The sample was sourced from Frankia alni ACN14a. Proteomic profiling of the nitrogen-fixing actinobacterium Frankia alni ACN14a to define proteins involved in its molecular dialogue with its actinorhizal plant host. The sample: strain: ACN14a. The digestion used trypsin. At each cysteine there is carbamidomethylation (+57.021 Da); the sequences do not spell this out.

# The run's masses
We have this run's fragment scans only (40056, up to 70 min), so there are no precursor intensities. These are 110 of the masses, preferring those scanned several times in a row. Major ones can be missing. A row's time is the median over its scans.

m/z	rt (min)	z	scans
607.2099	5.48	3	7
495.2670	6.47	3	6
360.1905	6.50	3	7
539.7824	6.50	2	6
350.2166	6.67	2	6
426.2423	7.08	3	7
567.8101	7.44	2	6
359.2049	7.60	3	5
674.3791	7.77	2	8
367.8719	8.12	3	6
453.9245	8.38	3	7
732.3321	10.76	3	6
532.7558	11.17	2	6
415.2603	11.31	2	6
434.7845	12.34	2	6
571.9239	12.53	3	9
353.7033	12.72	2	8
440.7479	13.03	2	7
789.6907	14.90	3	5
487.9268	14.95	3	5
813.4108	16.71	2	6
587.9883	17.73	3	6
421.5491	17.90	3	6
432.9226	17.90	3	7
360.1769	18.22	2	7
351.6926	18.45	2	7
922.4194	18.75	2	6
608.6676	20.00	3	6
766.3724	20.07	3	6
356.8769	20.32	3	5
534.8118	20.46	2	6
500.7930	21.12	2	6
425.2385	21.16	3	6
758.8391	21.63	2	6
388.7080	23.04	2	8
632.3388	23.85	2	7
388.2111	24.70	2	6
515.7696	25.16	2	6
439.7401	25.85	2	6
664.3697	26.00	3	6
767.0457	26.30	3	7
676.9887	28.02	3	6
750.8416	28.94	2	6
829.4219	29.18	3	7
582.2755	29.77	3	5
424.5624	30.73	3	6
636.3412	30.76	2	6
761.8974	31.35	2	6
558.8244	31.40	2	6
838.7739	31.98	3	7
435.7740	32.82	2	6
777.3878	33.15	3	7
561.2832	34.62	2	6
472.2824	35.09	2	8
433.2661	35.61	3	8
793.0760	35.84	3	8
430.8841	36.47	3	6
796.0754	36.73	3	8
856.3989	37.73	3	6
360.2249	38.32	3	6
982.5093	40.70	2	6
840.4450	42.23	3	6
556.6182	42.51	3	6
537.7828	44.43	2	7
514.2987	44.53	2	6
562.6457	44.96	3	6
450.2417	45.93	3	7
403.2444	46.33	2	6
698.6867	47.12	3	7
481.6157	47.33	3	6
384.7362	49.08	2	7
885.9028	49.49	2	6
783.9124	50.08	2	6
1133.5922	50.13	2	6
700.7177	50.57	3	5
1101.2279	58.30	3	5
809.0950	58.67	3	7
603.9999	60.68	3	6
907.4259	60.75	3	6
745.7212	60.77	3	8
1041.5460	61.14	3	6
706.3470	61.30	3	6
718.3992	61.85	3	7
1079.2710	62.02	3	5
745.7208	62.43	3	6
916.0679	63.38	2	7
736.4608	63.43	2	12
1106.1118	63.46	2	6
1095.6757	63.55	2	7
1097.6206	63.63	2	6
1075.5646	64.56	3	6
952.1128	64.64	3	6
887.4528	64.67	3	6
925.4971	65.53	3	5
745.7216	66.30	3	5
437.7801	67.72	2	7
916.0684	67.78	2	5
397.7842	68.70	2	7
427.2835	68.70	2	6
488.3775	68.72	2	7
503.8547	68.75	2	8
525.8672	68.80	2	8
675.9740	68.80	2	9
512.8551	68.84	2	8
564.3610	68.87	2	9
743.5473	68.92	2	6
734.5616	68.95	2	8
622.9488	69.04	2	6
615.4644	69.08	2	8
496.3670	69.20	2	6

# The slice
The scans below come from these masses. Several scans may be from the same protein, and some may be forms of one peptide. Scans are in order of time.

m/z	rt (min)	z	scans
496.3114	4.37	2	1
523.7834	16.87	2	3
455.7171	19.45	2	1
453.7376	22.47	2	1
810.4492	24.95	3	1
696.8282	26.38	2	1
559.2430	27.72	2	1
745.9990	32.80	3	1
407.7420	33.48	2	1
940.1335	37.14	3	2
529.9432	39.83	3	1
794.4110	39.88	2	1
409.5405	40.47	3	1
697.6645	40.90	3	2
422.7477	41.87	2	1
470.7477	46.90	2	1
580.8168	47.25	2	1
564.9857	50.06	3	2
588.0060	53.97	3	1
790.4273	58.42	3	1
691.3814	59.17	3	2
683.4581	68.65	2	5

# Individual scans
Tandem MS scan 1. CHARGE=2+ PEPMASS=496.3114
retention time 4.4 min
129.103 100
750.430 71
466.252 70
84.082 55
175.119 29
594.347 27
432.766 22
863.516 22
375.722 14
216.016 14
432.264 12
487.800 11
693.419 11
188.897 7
Interpretation: KLGVKPGHR, 0.99
Source protein: DUF3052 domain-containing protein (FRAAL0173, Q0RU91)
Interpreted peaks: [(84.082, "immonium K-NH3"), (175.119, "y1"), (375.722, "y7(2+)"), (432.264, "y8(2+)"), (466.252, "y4"), (487.800, "prec-NH3(2+)"), (594.347, "y5"), (693.419, "y6"), (750.430, "y7"), (863.516, "y8")]

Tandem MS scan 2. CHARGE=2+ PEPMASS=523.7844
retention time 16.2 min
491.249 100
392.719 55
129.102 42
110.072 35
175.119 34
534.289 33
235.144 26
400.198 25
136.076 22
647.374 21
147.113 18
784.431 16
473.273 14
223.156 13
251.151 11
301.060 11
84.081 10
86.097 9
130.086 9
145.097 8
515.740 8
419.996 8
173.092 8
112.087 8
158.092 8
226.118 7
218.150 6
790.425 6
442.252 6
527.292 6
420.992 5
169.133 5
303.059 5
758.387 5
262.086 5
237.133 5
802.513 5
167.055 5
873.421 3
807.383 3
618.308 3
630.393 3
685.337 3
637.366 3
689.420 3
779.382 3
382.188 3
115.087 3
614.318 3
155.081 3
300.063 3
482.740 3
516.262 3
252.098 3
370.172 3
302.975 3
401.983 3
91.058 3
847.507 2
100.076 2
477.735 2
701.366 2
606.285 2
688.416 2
Interpretation: YVHIGSATAK, 0.99
Source protein: 3-oxoacyl-[acyl-carrier-protein] reductase (FRAAL3528, Q0RJY9)
Interpreted peaks: [(84.081, "immonium K-NH3"), (86.097, "immonium L/I"), (110.072, "immonium H"), (129.102, "y1-H2O"), (130.086, "y1-NH3"), (136.076, "immonium Y"), (145.097, "internal-AT-CO"), (147.113, "y1"), (155.081, "internal-AT-H2O"), (173.092, "internal-AT"), (218.150, "y2"), (223.156, "internal-HI-CO"), (235.144, "a2"), (237.133, "internal-VH"), (251.151, "internal-HI"), (382.188, "b3-H2O"), (392.719, "y8(2+)"), (400.198, "b3"), (442.252, "y9(2+)"), (534.289, "y6"), (647.374, "y7"), (784.431, "y8")]

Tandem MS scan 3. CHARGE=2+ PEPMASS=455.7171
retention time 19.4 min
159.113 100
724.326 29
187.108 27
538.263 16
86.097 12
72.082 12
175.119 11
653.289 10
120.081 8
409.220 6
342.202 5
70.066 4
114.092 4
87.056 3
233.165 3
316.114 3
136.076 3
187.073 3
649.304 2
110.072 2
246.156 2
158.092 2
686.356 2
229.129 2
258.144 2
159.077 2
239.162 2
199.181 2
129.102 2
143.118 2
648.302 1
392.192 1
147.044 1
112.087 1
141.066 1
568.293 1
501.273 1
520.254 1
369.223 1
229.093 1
Interpretation: SVADEYAR, 0.99
Source protein: 3-oxoacyl-[acyl-carrier-protein] reductase (FRAAL3528, Q0RJY9)
Interpreted peaks: [(72.082, "immonium V"), (112.087, "immonium R-NH3"), (136.076, "immonium Y"), (158.092, "y1-NH3"), (159.077, "internal-AD-CO"), (159.113, "a2"), (175.119, "y1"), (187.073, "internal-AD"), (187.108, "b2"), (229.129, "y2-NH3"), (246.156, "y2"), (258.144, "b3"), (316.114, "internal-ADE"), (392.192, "y3-NH3"), (409.220, "y3"), (520.254, "y4-H2O"), (538.263, "y4"), (653.289, "y5"), (724.326, "y6")]

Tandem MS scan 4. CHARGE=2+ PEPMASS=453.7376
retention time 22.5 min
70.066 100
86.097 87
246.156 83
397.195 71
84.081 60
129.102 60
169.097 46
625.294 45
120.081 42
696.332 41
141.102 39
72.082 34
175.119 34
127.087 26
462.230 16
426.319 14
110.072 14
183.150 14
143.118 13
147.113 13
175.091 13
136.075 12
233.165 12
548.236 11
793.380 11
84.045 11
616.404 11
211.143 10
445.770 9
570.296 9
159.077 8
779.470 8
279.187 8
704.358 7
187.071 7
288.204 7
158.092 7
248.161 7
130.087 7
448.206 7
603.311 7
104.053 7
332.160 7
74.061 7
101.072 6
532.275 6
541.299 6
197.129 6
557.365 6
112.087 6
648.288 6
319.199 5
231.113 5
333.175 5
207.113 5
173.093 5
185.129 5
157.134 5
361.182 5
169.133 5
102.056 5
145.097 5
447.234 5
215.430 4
Interpretation: IPAYTDAR, 0.99
Source protein: LytR family Transcriptional regulator (FRAAL5686, Q0RDZ7)
Interpreted peaks: [(70.066, "immonium P"), (74.061, "immonium T"), (86.097, "immonium L/I"), (112.087, "immonium R-NH3"), (136.075, "immonium Y"), (141.102, "internal-PA-CO"), (158.092, "y1-NH3"), (159.077, "internal-DA-CO"), (169.097, "internal-PA"), (175.119, "y1"), (183.150, "a2"), (187.071, "internal-DA"), (211.143, "b2"), (246.156, "y2"), (332.160, "internal-PAY"), (361.182, "y3"), (397.195, "y7(2+)"), (462.230, "y4"), (548.236, "internal-PAYTD"), (625.294, "y5"), (696.332, "y6"), (793.380, "y7")]

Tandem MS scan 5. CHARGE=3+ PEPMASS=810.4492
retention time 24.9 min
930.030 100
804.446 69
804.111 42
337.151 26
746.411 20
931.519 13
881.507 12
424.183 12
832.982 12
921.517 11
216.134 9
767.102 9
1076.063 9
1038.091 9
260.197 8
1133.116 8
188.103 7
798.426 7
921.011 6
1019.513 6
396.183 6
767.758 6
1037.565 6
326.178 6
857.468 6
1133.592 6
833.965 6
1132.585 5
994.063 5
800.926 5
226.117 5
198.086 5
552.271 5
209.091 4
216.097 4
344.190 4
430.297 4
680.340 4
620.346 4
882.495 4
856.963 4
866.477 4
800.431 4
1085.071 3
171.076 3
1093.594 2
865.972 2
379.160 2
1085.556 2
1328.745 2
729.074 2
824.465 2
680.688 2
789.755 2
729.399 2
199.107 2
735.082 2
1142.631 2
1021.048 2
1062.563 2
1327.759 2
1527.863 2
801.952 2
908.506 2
Interpretation: EPQSKPPHTVANATRPSTVGLLK with an M+1 precursor, 0.90
Source protein: 3-oxoacyl-[acyl-carrier-protein] reductase (FRAAL3528, Q0RJY9)
Interpreted peaks: [(188.103, "internal-QS-CO"), (198.086, "internal-QS-H2O"), (199.107, "a2"), (209.091, "b2-H2O"), (216.097, "internal-QS"), (216.134, "internal-SK"), (226.117, "internal-PQ"), (260.197, "y2"), (326.178, "internal-QSK-H2O"), (337.151, "b3-H2O"), (344.190, "internal-QSK"), (424.183, "b4-H2O"), (430.297, "y4"), (552.271, "b5-H2O"), (620.346, "y12-NH3(2+)"), (767.102, "y22(3+)"), (804.111, "prec-H2O(3+)"), (804.446, "prec-NH3(3+)"), (824.465, "y16-NH3(2+)"), (832.982, "y16(2+)"), (881.507, "y17(2+)"), (921.011, "y18-H2O(2+)"), (921.517, "y18-NH3(2+)"), (930.030, "y18(2+)"), (994.063, "y19(2+)"), (1019.513, "b20-H2O(2+)"), (1076.063, "b21-H2O(2+)"), (1085.071, "b21(2+)"), (1133.116, "b22-NH3(2+)"), (1327.759, "y13"), (1527.863, "y15")]

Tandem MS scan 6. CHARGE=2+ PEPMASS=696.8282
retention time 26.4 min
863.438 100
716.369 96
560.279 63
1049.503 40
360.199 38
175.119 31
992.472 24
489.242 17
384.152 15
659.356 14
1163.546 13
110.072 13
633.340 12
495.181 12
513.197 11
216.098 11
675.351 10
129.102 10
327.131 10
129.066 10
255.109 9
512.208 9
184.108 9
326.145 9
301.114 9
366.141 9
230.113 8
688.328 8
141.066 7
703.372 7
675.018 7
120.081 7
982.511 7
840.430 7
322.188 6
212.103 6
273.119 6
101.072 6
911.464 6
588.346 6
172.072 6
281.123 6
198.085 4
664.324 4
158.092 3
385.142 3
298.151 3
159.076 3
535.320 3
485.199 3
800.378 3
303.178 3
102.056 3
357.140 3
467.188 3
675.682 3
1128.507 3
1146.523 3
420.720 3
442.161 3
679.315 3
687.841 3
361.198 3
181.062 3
Interpretation: AGTNGEFGVAEGQR, 0.99
Source protein: LytR family Transcriptional regulator (FRAAL5686, Q0RDZ7)
Interpreted peaks: [(101.072, "a2"), (102.056, "immonium E"), (120.081, "immonium F"), (129.066, "b2"), (141.066, "internal-GT-H2O"), (158.092, "y1-NH3"), (159.076, "internal-GT"), (172.072, "internal-NG"), (175.119, "y1"), (212.103, "b3-H2O"), (216.098, "internal-TN"), (230.113, "b3"), (255.109, "internal-GTN-H2O"), (273.119, "internal-GTN"), (301.114, "internal-NGE"), (303.178, "y2"), (326.145, "b4-H2O"), (327.131, "b4-NH3"), (360.199, "y3"), (384.152, "b5-NH3"), (489.242, "y4"), (512.208, "b6-H2O"), (513.197, "b6-NH3"), (560.279, "y5"), (716.369, "y7"), (863.438, "y8"), (992.472, "y9"), (1049.503, "y10"), (1146.523, "y11-NH3"), (1163.546, "y11")]
Likely co-fragmented peptide: TRASM(+15.99)TAEQLAAHDATLQR, 3+, precursor 696.35. Ions: y5 588.346, y6 703.372, y7 840.430, y8 911.464, y9 982.511

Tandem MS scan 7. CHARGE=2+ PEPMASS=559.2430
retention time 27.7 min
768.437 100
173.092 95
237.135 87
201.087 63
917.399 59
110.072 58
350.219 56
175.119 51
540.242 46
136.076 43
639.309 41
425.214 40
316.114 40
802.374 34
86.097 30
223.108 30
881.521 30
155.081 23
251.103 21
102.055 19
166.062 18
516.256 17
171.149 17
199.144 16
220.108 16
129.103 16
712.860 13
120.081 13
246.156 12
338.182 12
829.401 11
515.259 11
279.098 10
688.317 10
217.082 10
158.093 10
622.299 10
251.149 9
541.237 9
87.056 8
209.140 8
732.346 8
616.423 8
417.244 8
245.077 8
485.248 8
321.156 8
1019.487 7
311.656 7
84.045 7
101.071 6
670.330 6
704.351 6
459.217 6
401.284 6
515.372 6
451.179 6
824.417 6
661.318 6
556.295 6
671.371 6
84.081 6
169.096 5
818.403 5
Interpretation: AEDYVDSYR, 0.99
Source protein: 3-oxoacyl-[acyl-carrier-protein] reductase (FRAAL3528, Q0RJY9)
Interpreted peaks: [(84.045, "immonium E-H2O"), (102.055, "immonium E"), (136.076, "immonium Y"), (158.093, "y1-NH3"), (173.092, "a2"), (175.119, "y1"), (201.087, "b2"), (316.114, "b3"), (321.156, "y2-NH3"), (338.182, "y2"), (425.214, "y3"), (540.242, "y4"), (639.309, "y5"), (802.374, "y6"), (917.399, "y7")]

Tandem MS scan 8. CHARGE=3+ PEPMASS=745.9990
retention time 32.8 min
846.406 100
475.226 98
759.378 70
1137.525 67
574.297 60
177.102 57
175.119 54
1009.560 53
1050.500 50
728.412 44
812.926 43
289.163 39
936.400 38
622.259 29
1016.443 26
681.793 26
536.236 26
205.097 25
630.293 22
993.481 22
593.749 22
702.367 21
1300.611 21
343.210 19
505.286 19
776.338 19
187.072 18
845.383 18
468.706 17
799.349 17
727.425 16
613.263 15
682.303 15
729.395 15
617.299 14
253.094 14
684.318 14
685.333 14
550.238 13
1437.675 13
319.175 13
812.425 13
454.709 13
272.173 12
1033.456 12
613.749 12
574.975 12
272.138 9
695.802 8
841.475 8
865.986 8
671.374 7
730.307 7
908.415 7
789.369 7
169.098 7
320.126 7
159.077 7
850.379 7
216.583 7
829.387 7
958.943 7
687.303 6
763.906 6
Interpretation: GFDNLHDHYSGFSGQVGENR, 0.99
Source protein: LytR family Transcriptional regulator (FRAAL5686, Q0RDZ7)
Interpreted peaks: [(159.077, "internal-GE-CO"), (175.119, "y1"), (177.102, "a2"), (187.072, "internal-GE"), (205.097, "b2"), (253.094, "internal-HD"), (272.138, "y2-NH3"), (289.163, "y2"), (320.126, "b3"), (468.706, "b8(2+)"), (475.226, "y4"), (550.238, "b9(2+)"), (574.297, "y5"), (593.749, "b10(2+)"), (613.263, "b11-H2O(2+)"), (613.749, "b11-NH3(2+)"), (622.259, "b11(2+)"), (684.318, "b6"), (685.333, "y6-NH3"), (695.802, "b12(2+)"), (730.307, "b13-H2O(2+)"), (759.378, "y7"), (799.349, "b7"), (829.387, "y8-NH3"), (845.383, "y15(2+)"), (846.406, "y8"), (936.400, "b8"), (958.943, "y17(2+)"), (993.481, "y9"), (1016.443, "y18(2+)"), (1033.456, "y10-NH3"), (1050.500, "y10"), (1137.525, "y11"), (1300.611, "y12"), (1437.675, "y13")]

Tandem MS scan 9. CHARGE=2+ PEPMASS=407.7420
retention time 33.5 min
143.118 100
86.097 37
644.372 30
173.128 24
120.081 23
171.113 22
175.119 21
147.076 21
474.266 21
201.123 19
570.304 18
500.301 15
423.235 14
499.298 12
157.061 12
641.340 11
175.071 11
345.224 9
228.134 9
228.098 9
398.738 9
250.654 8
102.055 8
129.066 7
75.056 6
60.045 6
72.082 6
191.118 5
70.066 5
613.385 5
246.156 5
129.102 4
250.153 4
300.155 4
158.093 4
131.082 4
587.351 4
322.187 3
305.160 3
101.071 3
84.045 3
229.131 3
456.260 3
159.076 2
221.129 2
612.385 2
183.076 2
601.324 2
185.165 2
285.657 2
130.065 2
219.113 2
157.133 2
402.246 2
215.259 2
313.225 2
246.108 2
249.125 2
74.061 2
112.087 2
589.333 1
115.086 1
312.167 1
Interpretation: GIGLEVAR, 0.99
Source protein: 3-oxoacyl-[acyl-carrier-protein] reductase (FRAAL3528, Q0RJY9)
Interpreted peaks: [(72.082, "immonium V"), (84.045, "immonium E-H2O"), (86.097, "immonium L/I"), (102.055, "immonium E"), (112.087, "immonium R-NH3"), (143.118, "a2"), (158.093, "y1-NH3"), (171.113, "b2"), (175.119, "y1"), (228.134, "b3"), (229.131, "y2-NH3"), (246.156, "y2"), (300.155, "internal-GLE"), (345.224, "y3"), (398.738, "prec-H2O(2+)"), (456.260, "y4-H2O"), (474.266, "y4"), (587.351, "y5"), (644.372, "y6")]

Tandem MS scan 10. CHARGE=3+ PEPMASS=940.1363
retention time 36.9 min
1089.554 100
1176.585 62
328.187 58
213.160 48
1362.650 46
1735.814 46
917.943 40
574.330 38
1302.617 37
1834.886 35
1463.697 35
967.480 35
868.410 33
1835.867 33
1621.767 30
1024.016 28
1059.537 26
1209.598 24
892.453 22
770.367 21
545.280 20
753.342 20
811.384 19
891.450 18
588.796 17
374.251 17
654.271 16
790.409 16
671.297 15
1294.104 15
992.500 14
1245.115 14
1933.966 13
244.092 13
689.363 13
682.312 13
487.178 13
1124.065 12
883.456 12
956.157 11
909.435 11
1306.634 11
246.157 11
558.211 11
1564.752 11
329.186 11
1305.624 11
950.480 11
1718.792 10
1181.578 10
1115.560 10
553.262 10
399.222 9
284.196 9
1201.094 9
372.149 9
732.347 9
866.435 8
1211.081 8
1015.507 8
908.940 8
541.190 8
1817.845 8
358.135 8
Interpretation: no confident match

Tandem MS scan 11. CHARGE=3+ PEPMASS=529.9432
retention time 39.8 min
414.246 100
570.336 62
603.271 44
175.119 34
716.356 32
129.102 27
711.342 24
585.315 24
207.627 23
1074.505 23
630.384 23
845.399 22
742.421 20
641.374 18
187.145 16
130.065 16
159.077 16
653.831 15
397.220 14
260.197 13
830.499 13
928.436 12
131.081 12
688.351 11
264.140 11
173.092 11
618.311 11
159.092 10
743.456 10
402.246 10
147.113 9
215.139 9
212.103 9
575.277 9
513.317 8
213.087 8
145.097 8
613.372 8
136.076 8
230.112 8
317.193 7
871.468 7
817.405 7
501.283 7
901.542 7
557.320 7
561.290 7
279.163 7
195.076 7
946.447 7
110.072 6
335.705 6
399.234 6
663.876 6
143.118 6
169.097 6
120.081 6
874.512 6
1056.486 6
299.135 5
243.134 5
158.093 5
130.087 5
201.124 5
Interpretation: REWMIETAGVPAAR with an M+1 precursor, 0.99
Source protein: 3-oxoacyl-[acyl-carrier-protein] reductase (FRAAL3528, Q0RJY9)
Interpreted peaks: [(145.097, "internal-TA-CO"), (158.093, "y1-NH3"), (159.092, "immonium W"), (169.097, "internal-PA"), (173.092, "internal-TA"), (175.119, "y1"), (207.627, "y4(2+)"), (212.103, "internal-TAG-H2O"), (215.139, "internal-IE-CO"), (230.112, "internal-TAG"), (243.134, "internal-IE"), (317.193, "y3"), (397.220, "y4-NH3"), (414.246, "y4"), (513.317, "y5"), (570.336, "y6"), (575.277, "a4"), (603.271, "b4"), (641.374, "y7"), (716.356, "b5"), (742.421, "y8"), (817.405, "a6"), (845.399, "b6"), (871.468, "y9"), (928.436, "b7-H2O"), (946.447, "b7"), (1056.486, "b9-H2O"), (1074.505, "b9")]

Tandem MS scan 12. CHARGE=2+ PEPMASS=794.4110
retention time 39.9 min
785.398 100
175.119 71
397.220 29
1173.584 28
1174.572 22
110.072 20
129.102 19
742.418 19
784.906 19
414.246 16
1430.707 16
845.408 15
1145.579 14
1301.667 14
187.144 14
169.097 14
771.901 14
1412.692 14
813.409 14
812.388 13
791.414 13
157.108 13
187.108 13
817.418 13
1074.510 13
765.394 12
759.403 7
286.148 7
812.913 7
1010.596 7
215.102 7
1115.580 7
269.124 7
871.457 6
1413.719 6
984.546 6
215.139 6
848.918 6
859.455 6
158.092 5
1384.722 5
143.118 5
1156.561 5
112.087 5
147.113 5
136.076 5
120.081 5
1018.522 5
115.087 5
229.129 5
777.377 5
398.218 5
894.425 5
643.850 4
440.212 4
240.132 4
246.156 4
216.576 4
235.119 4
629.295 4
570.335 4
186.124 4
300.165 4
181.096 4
Interpretation: REWMIETAGVPAAR with an M+1 precursor, 0.99
Source protein: 3-oxoacyl-[acyl-carrier-protein] reductase (FRAAL3528, Q0RJY9)
Interpreted peaks: [(112.087, "immonium R-NH3"), (157.108, "y1-H2O"), (158.092, "y1-NH3"), (169.097, "internal-PA"), (175.119, "y1"), (229.129, "y2-NH3"), (240.132, "internal-PAA"), (246.156, "y2"), (269.124, "b2-NH3"), (286.148, "b2"), (300.165, "y3-NH3"), (397.220, "y4-NH3"), (414.246, "y4"), (570.335, "y6"), (742.418, "y8"), (784.906, "prec-H2O(2+)"), (785.398, "prec-NH3(2+)"), (845.408, "b6"), (871.457, "y9"), (984.546, "y10"), (1074.510, "b9"), (1115.580, "y11"), (1145.579, "a10"), (1156.561, "b10-NH3"), (1173.584, "b10"), (1301.667, "y12"), (1412.692, "b13"), (1430.707, "y13")]

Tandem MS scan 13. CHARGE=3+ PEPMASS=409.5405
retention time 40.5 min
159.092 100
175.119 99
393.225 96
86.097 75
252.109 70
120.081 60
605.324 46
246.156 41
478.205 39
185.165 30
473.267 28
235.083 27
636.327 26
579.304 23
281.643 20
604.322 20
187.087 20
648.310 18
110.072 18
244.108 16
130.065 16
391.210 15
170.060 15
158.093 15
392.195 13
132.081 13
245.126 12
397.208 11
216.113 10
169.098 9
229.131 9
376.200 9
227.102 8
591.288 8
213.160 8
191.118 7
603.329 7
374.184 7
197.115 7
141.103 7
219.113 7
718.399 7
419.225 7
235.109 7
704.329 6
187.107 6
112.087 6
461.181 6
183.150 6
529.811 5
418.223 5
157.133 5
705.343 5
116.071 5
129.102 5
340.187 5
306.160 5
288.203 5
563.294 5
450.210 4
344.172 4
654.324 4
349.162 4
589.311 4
Interpretation: NHPELGWFAR, 0.99
Source protein: Phosphate starvation-induced protein PhoH (FRAAL6202, Q0RCJ9)
Interpreted peaks: [(86.097, "immonium L/I"), (110.072, "immonium H"), (112.087, "immonium R-NH3"), (120.081, "immonium F"), (158.093, "y1-NH3"), (159.092, "immonium W"), (175.119, "y1"), (191.118, "internal-FA-CO"), (197.115, "y3(2+)"), (216.113, "internal-GW-CO"), (219.113, "internal-FA"), (227.102, "internal-PE"), (229.131, "y2-NH3"), (235.083, "b2-NH3"), (244.108, "internal-GW"), (246.156, "y2"), (252.109, "b2"), (281.643, "y4-NH3(2+)"), (340.187, "internal-PEL"), (349.162, "b3"), (376.200, "y3-NH3"), (393.225, "y3"), (397.208, "internal-PELG"), (450.210, "a4"), (461.181, "b4-NH3"), (478.205, "b4"), (563.294, "a5"), (579.304, "y4"), (591.288, "b5"), (636.327, "y5"), (648.310, "b6")]

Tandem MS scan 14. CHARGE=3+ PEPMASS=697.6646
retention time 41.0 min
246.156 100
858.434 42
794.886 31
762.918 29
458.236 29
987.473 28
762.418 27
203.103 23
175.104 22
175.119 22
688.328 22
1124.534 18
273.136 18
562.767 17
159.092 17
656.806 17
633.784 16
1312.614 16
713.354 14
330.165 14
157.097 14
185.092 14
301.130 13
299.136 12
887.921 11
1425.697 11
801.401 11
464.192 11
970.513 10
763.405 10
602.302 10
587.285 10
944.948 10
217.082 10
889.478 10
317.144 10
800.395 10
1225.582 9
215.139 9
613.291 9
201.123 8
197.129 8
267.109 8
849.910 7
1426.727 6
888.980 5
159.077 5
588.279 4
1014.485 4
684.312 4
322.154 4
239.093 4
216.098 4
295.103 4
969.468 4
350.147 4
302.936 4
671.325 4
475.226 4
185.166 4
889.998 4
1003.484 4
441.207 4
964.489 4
Interpretation: TTNWYLSTHEGLTEPDAR, 0.99
Source protein: 3-oxoacyl-[acyl-carrier-protein] reductase (FRAAL3528, Q0RJY9)
Interpreted peaks: [(159.092, "immonium W"), (175.104, "a2"), (175.119, "y1"), (185.092, "b2-H2O"), (197.129, "internal-LT-H2O"), (201.123, "internal-LS"), (203.103, "b2"), (215.139, "internal-LT"), (216.098, "internal-TN"), (246.156, "y2"), (267.109, "internal-HE"), (273.136, "internal-NW-CO"), (299.136, "b3-H2O"), (301.130, "internal-NW"), (317.144, "b3"), (322.154, "internal-WY-CO"), (350.147, "internal-WY"), (441.207, "y4-NH3"), (458.236, "y4"), (464.192, "internal-NWY"), (562.767, "y10(2+)"), (587.285, "y5"), (613.291, "y11(2+)"), (656.806, "y12(2+)"), (688.328, "y6"), (713.354, "y13(2+)"), (794.886, "y14(2+)"), (801.401, "y7"), (858.434, "y8"), (887.921, "y15(2+)"), (944.948, "y16(2+)"), (969.468, "y9-H2O"), (987.473, "y9"), (1124.534, "y10"), (1225.582, "y11"), (1312.614, "y12"), (1425.697, "y13")]

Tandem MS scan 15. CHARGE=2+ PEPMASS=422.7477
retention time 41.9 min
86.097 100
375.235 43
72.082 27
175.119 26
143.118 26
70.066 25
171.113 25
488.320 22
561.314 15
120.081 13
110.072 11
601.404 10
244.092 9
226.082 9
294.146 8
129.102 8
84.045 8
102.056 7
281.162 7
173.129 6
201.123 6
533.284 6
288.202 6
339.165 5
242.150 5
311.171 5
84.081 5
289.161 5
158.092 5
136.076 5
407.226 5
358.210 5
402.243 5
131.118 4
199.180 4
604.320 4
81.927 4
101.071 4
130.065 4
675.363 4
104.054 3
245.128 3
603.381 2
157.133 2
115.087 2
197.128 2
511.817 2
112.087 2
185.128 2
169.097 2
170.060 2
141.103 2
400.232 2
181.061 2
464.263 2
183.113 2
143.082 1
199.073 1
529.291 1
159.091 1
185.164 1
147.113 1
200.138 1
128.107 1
Interpretation: ENLLSLR, 0.99
Source protein: HTH-type transcriptional regulator (FRAAL1856, Q0RPM5)
Interpreted peaks: [(84.045, "immonium E-H2O"), (86.097, "immonium L/I"), (102.056, "a1"), (112.087, "immonium R-NH3"), (158.092, "y1-NH3"), (173.129, "internal-LS-CO"), (175.119, "y1"), (183.113, "internal-LS-H2O"), (201.123, "internal-LS"), (226.082, "b2-H2O"), (244.092, "b2"), (288.202, "y2"), (339.165, "b3-H2O"), (358.210, "y3-NH3"), (375.235, "y3"), (488.320, "y4"), (601.404, "y5")]
Likely co-fragmented peptide: GLAAMLGGR, 2+, precursor 423.24. Ions: b2 171.113, b3 242.150, y3 289.161, y4 402.243, y5 533.284, y6 604.320, y7 675.363

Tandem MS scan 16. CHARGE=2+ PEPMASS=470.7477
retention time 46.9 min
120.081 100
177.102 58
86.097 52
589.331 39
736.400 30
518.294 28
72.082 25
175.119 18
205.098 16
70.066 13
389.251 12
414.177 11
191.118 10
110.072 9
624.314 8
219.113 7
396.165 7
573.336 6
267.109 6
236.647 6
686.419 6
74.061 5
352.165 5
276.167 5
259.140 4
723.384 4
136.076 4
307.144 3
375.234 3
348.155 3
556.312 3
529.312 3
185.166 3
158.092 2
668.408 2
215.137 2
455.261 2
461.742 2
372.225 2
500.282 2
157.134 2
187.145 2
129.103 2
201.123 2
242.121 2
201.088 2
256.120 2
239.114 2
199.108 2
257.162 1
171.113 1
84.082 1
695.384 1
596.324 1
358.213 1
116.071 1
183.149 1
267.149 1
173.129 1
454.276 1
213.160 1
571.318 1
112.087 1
Interpretation: GFFAEITR, 0.99
Source protein: 3-oxoacyl-[acyl-carrier-protein] reductase (FRAAL3528, Q0RJY9)
Interpreted peaks: [(74.061, "immonium T"), (86.097, "immonium L/I"), (112.087, "immonium R-NH3"), (120.081, "immonium F"), (158.092, "y1-NH3"), (175.119, "y1"), (177.102, "a2"), (187.145, "internal-IT-CO"), (191.118, "internal-FA-CO"), (201.088, "internal-AE"), (205.098, "b2"), (215.137, "internal-IT"), (219.113, "internal-FA"), (259.140, "y2-NH3"), (276.167, "y2"), (348.155, "internal-FAE"), (352.165, "b3"), (372.225, "y3-NH3"), (389.251, "y3"), (461.742, "prec-H2O(2+)"), (500.282, "y4-H2O"), (518.294, "y4"), (571.318, "y5-H2O"), (589.331, "y5"), (736.400, "y6")]

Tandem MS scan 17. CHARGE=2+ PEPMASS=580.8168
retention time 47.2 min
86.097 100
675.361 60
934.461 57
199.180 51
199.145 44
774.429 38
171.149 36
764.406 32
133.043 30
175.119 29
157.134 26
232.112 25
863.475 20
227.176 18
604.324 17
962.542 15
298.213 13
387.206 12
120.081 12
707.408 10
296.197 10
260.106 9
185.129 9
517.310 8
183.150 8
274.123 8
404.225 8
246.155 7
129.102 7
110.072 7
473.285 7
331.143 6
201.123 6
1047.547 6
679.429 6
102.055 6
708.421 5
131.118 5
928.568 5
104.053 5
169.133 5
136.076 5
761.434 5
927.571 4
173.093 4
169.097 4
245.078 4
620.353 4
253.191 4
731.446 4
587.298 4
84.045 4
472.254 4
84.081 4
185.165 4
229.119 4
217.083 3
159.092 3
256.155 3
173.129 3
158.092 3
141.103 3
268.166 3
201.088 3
Interpretation: ILCVAMNLAR, 0.99
Source protein: Phosphate starvation-induced protein PhoH (FRAAL6202, Q0RCJ9)
Interpreted peaks: [(86.097, "immonium L/I"), (104.053, "immonium M"), (133.043, "immonium C(cam)"), (157.134, "internal-LA-CO"), (158.092, "y1-NH3"), (175.119, "y1"), (185.129, "internal-LA"), (199.180, "a2"), (227.176, "b2"), (232.112, "internal-CV-CO"), (246.155, "y2"), (260.106, "internal-CV"), (274.123, "internal-LC"), (331.143, "internal-CVA"), (387.206, "b3"), (473.285, "y4"), (587.298, "y5-NH3"), (604.324, "y5"), (675.361, "y6"), (774.429, "y7"), (934.461, "y8"), (1047.547, "y9")]

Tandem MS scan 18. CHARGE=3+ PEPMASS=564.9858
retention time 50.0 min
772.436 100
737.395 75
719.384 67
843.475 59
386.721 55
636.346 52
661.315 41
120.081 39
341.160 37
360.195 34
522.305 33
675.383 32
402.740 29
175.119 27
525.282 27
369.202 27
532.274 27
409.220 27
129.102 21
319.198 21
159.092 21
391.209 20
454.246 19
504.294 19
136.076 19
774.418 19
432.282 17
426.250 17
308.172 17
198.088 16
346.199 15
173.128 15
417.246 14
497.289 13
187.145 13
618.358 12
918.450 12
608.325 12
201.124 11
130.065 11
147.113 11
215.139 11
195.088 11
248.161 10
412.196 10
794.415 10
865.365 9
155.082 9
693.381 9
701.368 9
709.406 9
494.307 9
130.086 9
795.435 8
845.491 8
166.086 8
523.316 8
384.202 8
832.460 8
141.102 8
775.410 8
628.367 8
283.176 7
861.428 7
Interpretation: HGITINTIAPGWIATK, 0.99
Source protein: 3-oxoacyl-[acyl-carrier-protein] reductase (FRAAL3528, Q0RJY9)
Interpreted peaks: [(129.102, "y1-H2O"), (130.086, "y1-NH3"), (147.113, "y1"), (155.082, "internal-PG"), (159.092, "immonium W"), (187.145, "internal-IT-CO"), (195.088, "b2"), (215.139, "internal-IT"), (248.161, "y2"), (308.172, "b3"), (319.198, "y3"), (341.160, "internal-PGW"), (360.195, "b7-H2O(2+)"), (369.202, "b7(2+)"), (386.721, "y7(2+)"), (391.209, "b4-H2O"), (409.220, "b4"), (412.196, "internal-APGW"), (432.282, "y4"), (454.246, "internal-PGWI"), (494.307, "a5"), (504.294, "b5-H2O"), (522.305, "b5"), (525.282, "internal-PGWIA"), (618.358, "y5"), (636.346, "b6"), (675.383, "y6"), (719.384, "b7-H2O"), (737.395, "b7"), (772.436, "y7"), (843.475, "y8")]
Likely co-fragmented peptide: GKITVEFGSLEDLER, 3+, precursor 564.96. Ions: y1 175.119, y3 417.246, y4 532.274, b6 628.367, y5 661.315, b8 832.460, y7 861.428, y8 918.450

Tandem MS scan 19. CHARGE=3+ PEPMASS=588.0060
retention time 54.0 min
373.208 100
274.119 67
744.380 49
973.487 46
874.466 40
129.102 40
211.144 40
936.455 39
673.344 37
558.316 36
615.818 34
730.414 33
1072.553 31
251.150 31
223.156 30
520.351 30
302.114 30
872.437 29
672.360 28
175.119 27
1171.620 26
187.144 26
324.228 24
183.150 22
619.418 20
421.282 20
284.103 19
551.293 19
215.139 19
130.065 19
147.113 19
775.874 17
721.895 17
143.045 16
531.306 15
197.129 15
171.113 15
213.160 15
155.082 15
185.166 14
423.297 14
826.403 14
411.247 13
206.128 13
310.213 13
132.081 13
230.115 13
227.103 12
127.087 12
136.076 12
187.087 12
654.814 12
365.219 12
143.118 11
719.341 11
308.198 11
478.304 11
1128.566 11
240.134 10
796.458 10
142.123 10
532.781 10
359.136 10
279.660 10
Interpretation: LGPPLIVVTQADFHVR, 0.99
Source protein: 3-oxoacyl-[acyl-carrier-protein] reductase (FRAAL3528, Q0RJY9)
Interpreted peaks: [(143.118, "a2"), (171.113, "b2"), (175.119, "y1"), (206.128, "y3(2+)"), (279.660, "y4(2+)"), (308.198, "internal-PPL"), (324.228, "internal-PLI"), (365.219, "b4"), (411.247, "y3"), (421.282, "internal-PPLI"), (423.297, "internal-PLIV"), (478.304, "b5"), (520.351, "internal-PPLIV"), (531.306, "y14(3+)"), (558.316, "y4"), (619.418, "internal-PPLIVV"), (673.344, "y5"), (744.380, "y6"), (796.458, "y14(2+)"), (872.437, "y7"), (973.487, "y8"), (1072.553, "y9"), (1171.620, "y10")]

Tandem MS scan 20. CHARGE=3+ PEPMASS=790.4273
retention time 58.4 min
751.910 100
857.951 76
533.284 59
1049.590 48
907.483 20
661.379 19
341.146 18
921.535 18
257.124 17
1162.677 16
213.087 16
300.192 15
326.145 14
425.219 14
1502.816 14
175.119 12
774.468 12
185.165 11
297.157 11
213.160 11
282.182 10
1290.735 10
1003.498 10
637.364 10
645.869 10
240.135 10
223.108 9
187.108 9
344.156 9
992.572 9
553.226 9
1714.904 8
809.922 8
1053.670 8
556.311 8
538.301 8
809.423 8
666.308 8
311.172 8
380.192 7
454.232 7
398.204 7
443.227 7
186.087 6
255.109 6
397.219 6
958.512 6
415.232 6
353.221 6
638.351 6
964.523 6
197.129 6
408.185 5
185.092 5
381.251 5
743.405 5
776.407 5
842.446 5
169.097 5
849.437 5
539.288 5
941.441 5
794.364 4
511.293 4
Interpretation: AGQSVLVPDPDQLGAFLKPFGGR, 0.99
Source protein: LytR family Transcriptional regulator (FRAAL5686, Q0RDZ7)
Interpreted peaks: [(169.097, "internal-SV-H2O"), (175.119, "y1"), (185.092, "internal-PD-CO"), (185.165, "internal-VL-CO"), (186.087, "internal-GQ"), (187.108, "internal-SV"), (197.129, "internal-VP"), (213.087, "internal-PD"), (213.160, "internal-VL"), (257.124, "b3"), (282.182, "internal-SVL-H2O"), (300.192, "internal-SVL"), (326.145, "b4-H2O"), (341.146, "internal-PDQ"), (344.156, "b4"), (415.232, "a5"), (425.219, "b5-H2O"), (443.227, "b5"), (454.232, "internal-PDQL"), (533.284, "y5"), (538.301, "b6-H2O"), (539.288, "b6-NH3"), (553.226, "internal-PDPDQ"), (556.311, "b6"), (637.364, "b7-H2O"), (638.351, "b7-NH3"), (645.869, "y12(2+)"), (661.379, "y6"), (666.308, "internal-PDPDQL"), (743.405, "y14-NH3(2+)"), (751.910, "y14(2+)"), (774.468, "y7"), (809.423, "y15(2+)"), (809.922, "y15(2+)+i"), (849.437, "b9-H2O"), (857.951, "y16(2+)"), (907.483, "y17(2+)"), (921.535, "y8"), (958.512, "b19-H2O(2+)"), (964.523, "b10"), (992.572, "y9"), (1049.590, "y10"), (1162.677, "y11"), (1290.735, "y12"), (1502.816, "y14"), (1714.904, "y16")]

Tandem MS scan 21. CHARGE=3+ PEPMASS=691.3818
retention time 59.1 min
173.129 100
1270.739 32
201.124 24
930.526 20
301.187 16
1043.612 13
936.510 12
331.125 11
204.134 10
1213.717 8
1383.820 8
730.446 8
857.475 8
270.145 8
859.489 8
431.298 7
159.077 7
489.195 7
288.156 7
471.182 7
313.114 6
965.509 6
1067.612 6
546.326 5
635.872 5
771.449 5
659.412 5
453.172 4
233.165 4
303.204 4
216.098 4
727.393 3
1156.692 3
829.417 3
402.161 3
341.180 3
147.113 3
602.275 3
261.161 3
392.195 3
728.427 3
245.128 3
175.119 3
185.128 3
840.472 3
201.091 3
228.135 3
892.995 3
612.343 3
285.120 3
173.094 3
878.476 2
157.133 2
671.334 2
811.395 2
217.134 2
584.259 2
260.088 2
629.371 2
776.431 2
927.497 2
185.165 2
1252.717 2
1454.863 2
Interpretation: none found

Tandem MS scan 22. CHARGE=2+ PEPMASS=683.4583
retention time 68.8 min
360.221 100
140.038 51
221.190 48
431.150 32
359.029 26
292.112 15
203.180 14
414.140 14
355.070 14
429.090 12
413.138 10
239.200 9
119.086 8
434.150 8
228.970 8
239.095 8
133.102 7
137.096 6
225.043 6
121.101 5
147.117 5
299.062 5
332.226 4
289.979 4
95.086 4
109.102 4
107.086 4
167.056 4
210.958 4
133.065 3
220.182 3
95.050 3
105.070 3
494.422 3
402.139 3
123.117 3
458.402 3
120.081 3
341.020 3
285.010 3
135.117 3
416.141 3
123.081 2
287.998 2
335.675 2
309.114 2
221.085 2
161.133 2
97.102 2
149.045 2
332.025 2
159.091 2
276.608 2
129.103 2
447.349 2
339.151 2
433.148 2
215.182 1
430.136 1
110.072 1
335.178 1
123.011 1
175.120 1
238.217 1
Interpretation: no peptide assigned

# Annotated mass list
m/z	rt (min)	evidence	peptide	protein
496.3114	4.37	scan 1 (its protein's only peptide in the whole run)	KLGVKPGHR	DUF3052 domain-containing protein (Q0RU91) (rests on one peptide)
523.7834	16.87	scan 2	YVHIGSATAK	3-oxoacyl-[acyl-carrier-protein] reductase (Q0RJY9)
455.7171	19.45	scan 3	SVADEYAR	3-oxoacyl-[acyl-carrier-protein] reductase (Q0RJY9)
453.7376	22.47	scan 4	IPAYTDAR	LytR family Transcriptional regulator (Q0RDZ7)
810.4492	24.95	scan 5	EPQSKPPHTVANATRPSTVGLLK with an M+1 precursor	3-oxoacyl-[acyl-carrier-protein] reductase (Q0RJY9)
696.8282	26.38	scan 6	AGTNGEFGVAEGQR	LytR family Transcriptional regulator (Q0RDZ7)
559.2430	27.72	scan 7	AEDYVDSYR	3-oxoacyl-[acyl-carrier-protein] reductase (Q0RJY9)
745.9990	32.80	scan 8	GFDNLHDHYSGFSGQVGENR	LytR family Transcriptional regulator (Q0RDZ7)
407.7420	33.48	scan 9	GIGLEVAR	3-oxoacyl-[acyl-carrier-protein] reductase (Q0RJY9)
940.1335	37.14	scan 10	not assigned	-
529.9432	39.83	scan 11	REWMIETAGVPAAR with an M+1 precursor	3-oxoacyl-[acyl-carrier-protein] reductase (Q0RJY9)
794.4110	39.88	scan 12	REWMIETAGVPAAR with an M+1 precursor	3-oxoacyl-[acyl-carrier-protein] reductase (Q0RJY9)
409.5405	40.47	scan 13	NHPELGWFAR	Phosphate starvation-induced protein PhoH (Q0RCJ9)
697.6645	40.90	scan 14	TTNWYLSTHEGLTEPDAR	3-oxoacyl-[acyl-carrier-protein] reductase (Q0RJY9)
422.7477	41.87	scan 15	ENLLSLR	HTH-type transcriptional regulator (Q0RPM5)
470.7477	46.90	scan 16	GFFAEITR	3-oxoacyl-[acyl-carrier-protein] reductase (Q0RJY9)
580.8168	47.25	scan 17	ILCVAMNLAR	Phosphate starvation-induced protein PhoH (Q0RCJ9)
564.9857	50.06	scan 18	HGITINTIAPGWIATK	3-oxoacyl-[acyl-carrier-protein] reductase (Q0RJY9)
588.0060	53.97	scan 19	LGPPLIVVTQADFHVR	3-oxoacyl-[acyl-carrier-protein] reductase (Q0RJY9)
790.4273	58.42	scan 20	AGQSVLVPDPDQLGAFLKPFGGR	LytR family Transcriptional regulator (Q0RDZ7)
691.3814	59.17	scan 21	not assigned	-
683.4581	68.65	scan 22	not assigned	-

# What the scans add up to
- Scans 2, 3, 5, 7, 9, 11, 12, 14, 16, 18 and 19: 10 peptides of 3-oxoacyl-[acyl-carrier-protein] reductase (FRAAL3528, Q0RJY9). These scans cover residues 10-17, 74-106 and 131-219 of its 257 residues.
- Scans 4, 6, 8 and 20: 4 peptides of LytR family Transcriptional regulator (FRAAL5686, Q0RDZ7). These scans cover residues 143-156, 184-191, 262-281 and 381-403 of its 458 residues.
- Scans 13 and 17: 2 peptides of Phosphate starvation-induced protein PhoH (FRAAL6202, Q0RCJ9). These scans cover residues 42-51 and 104-113 of its 430 residues.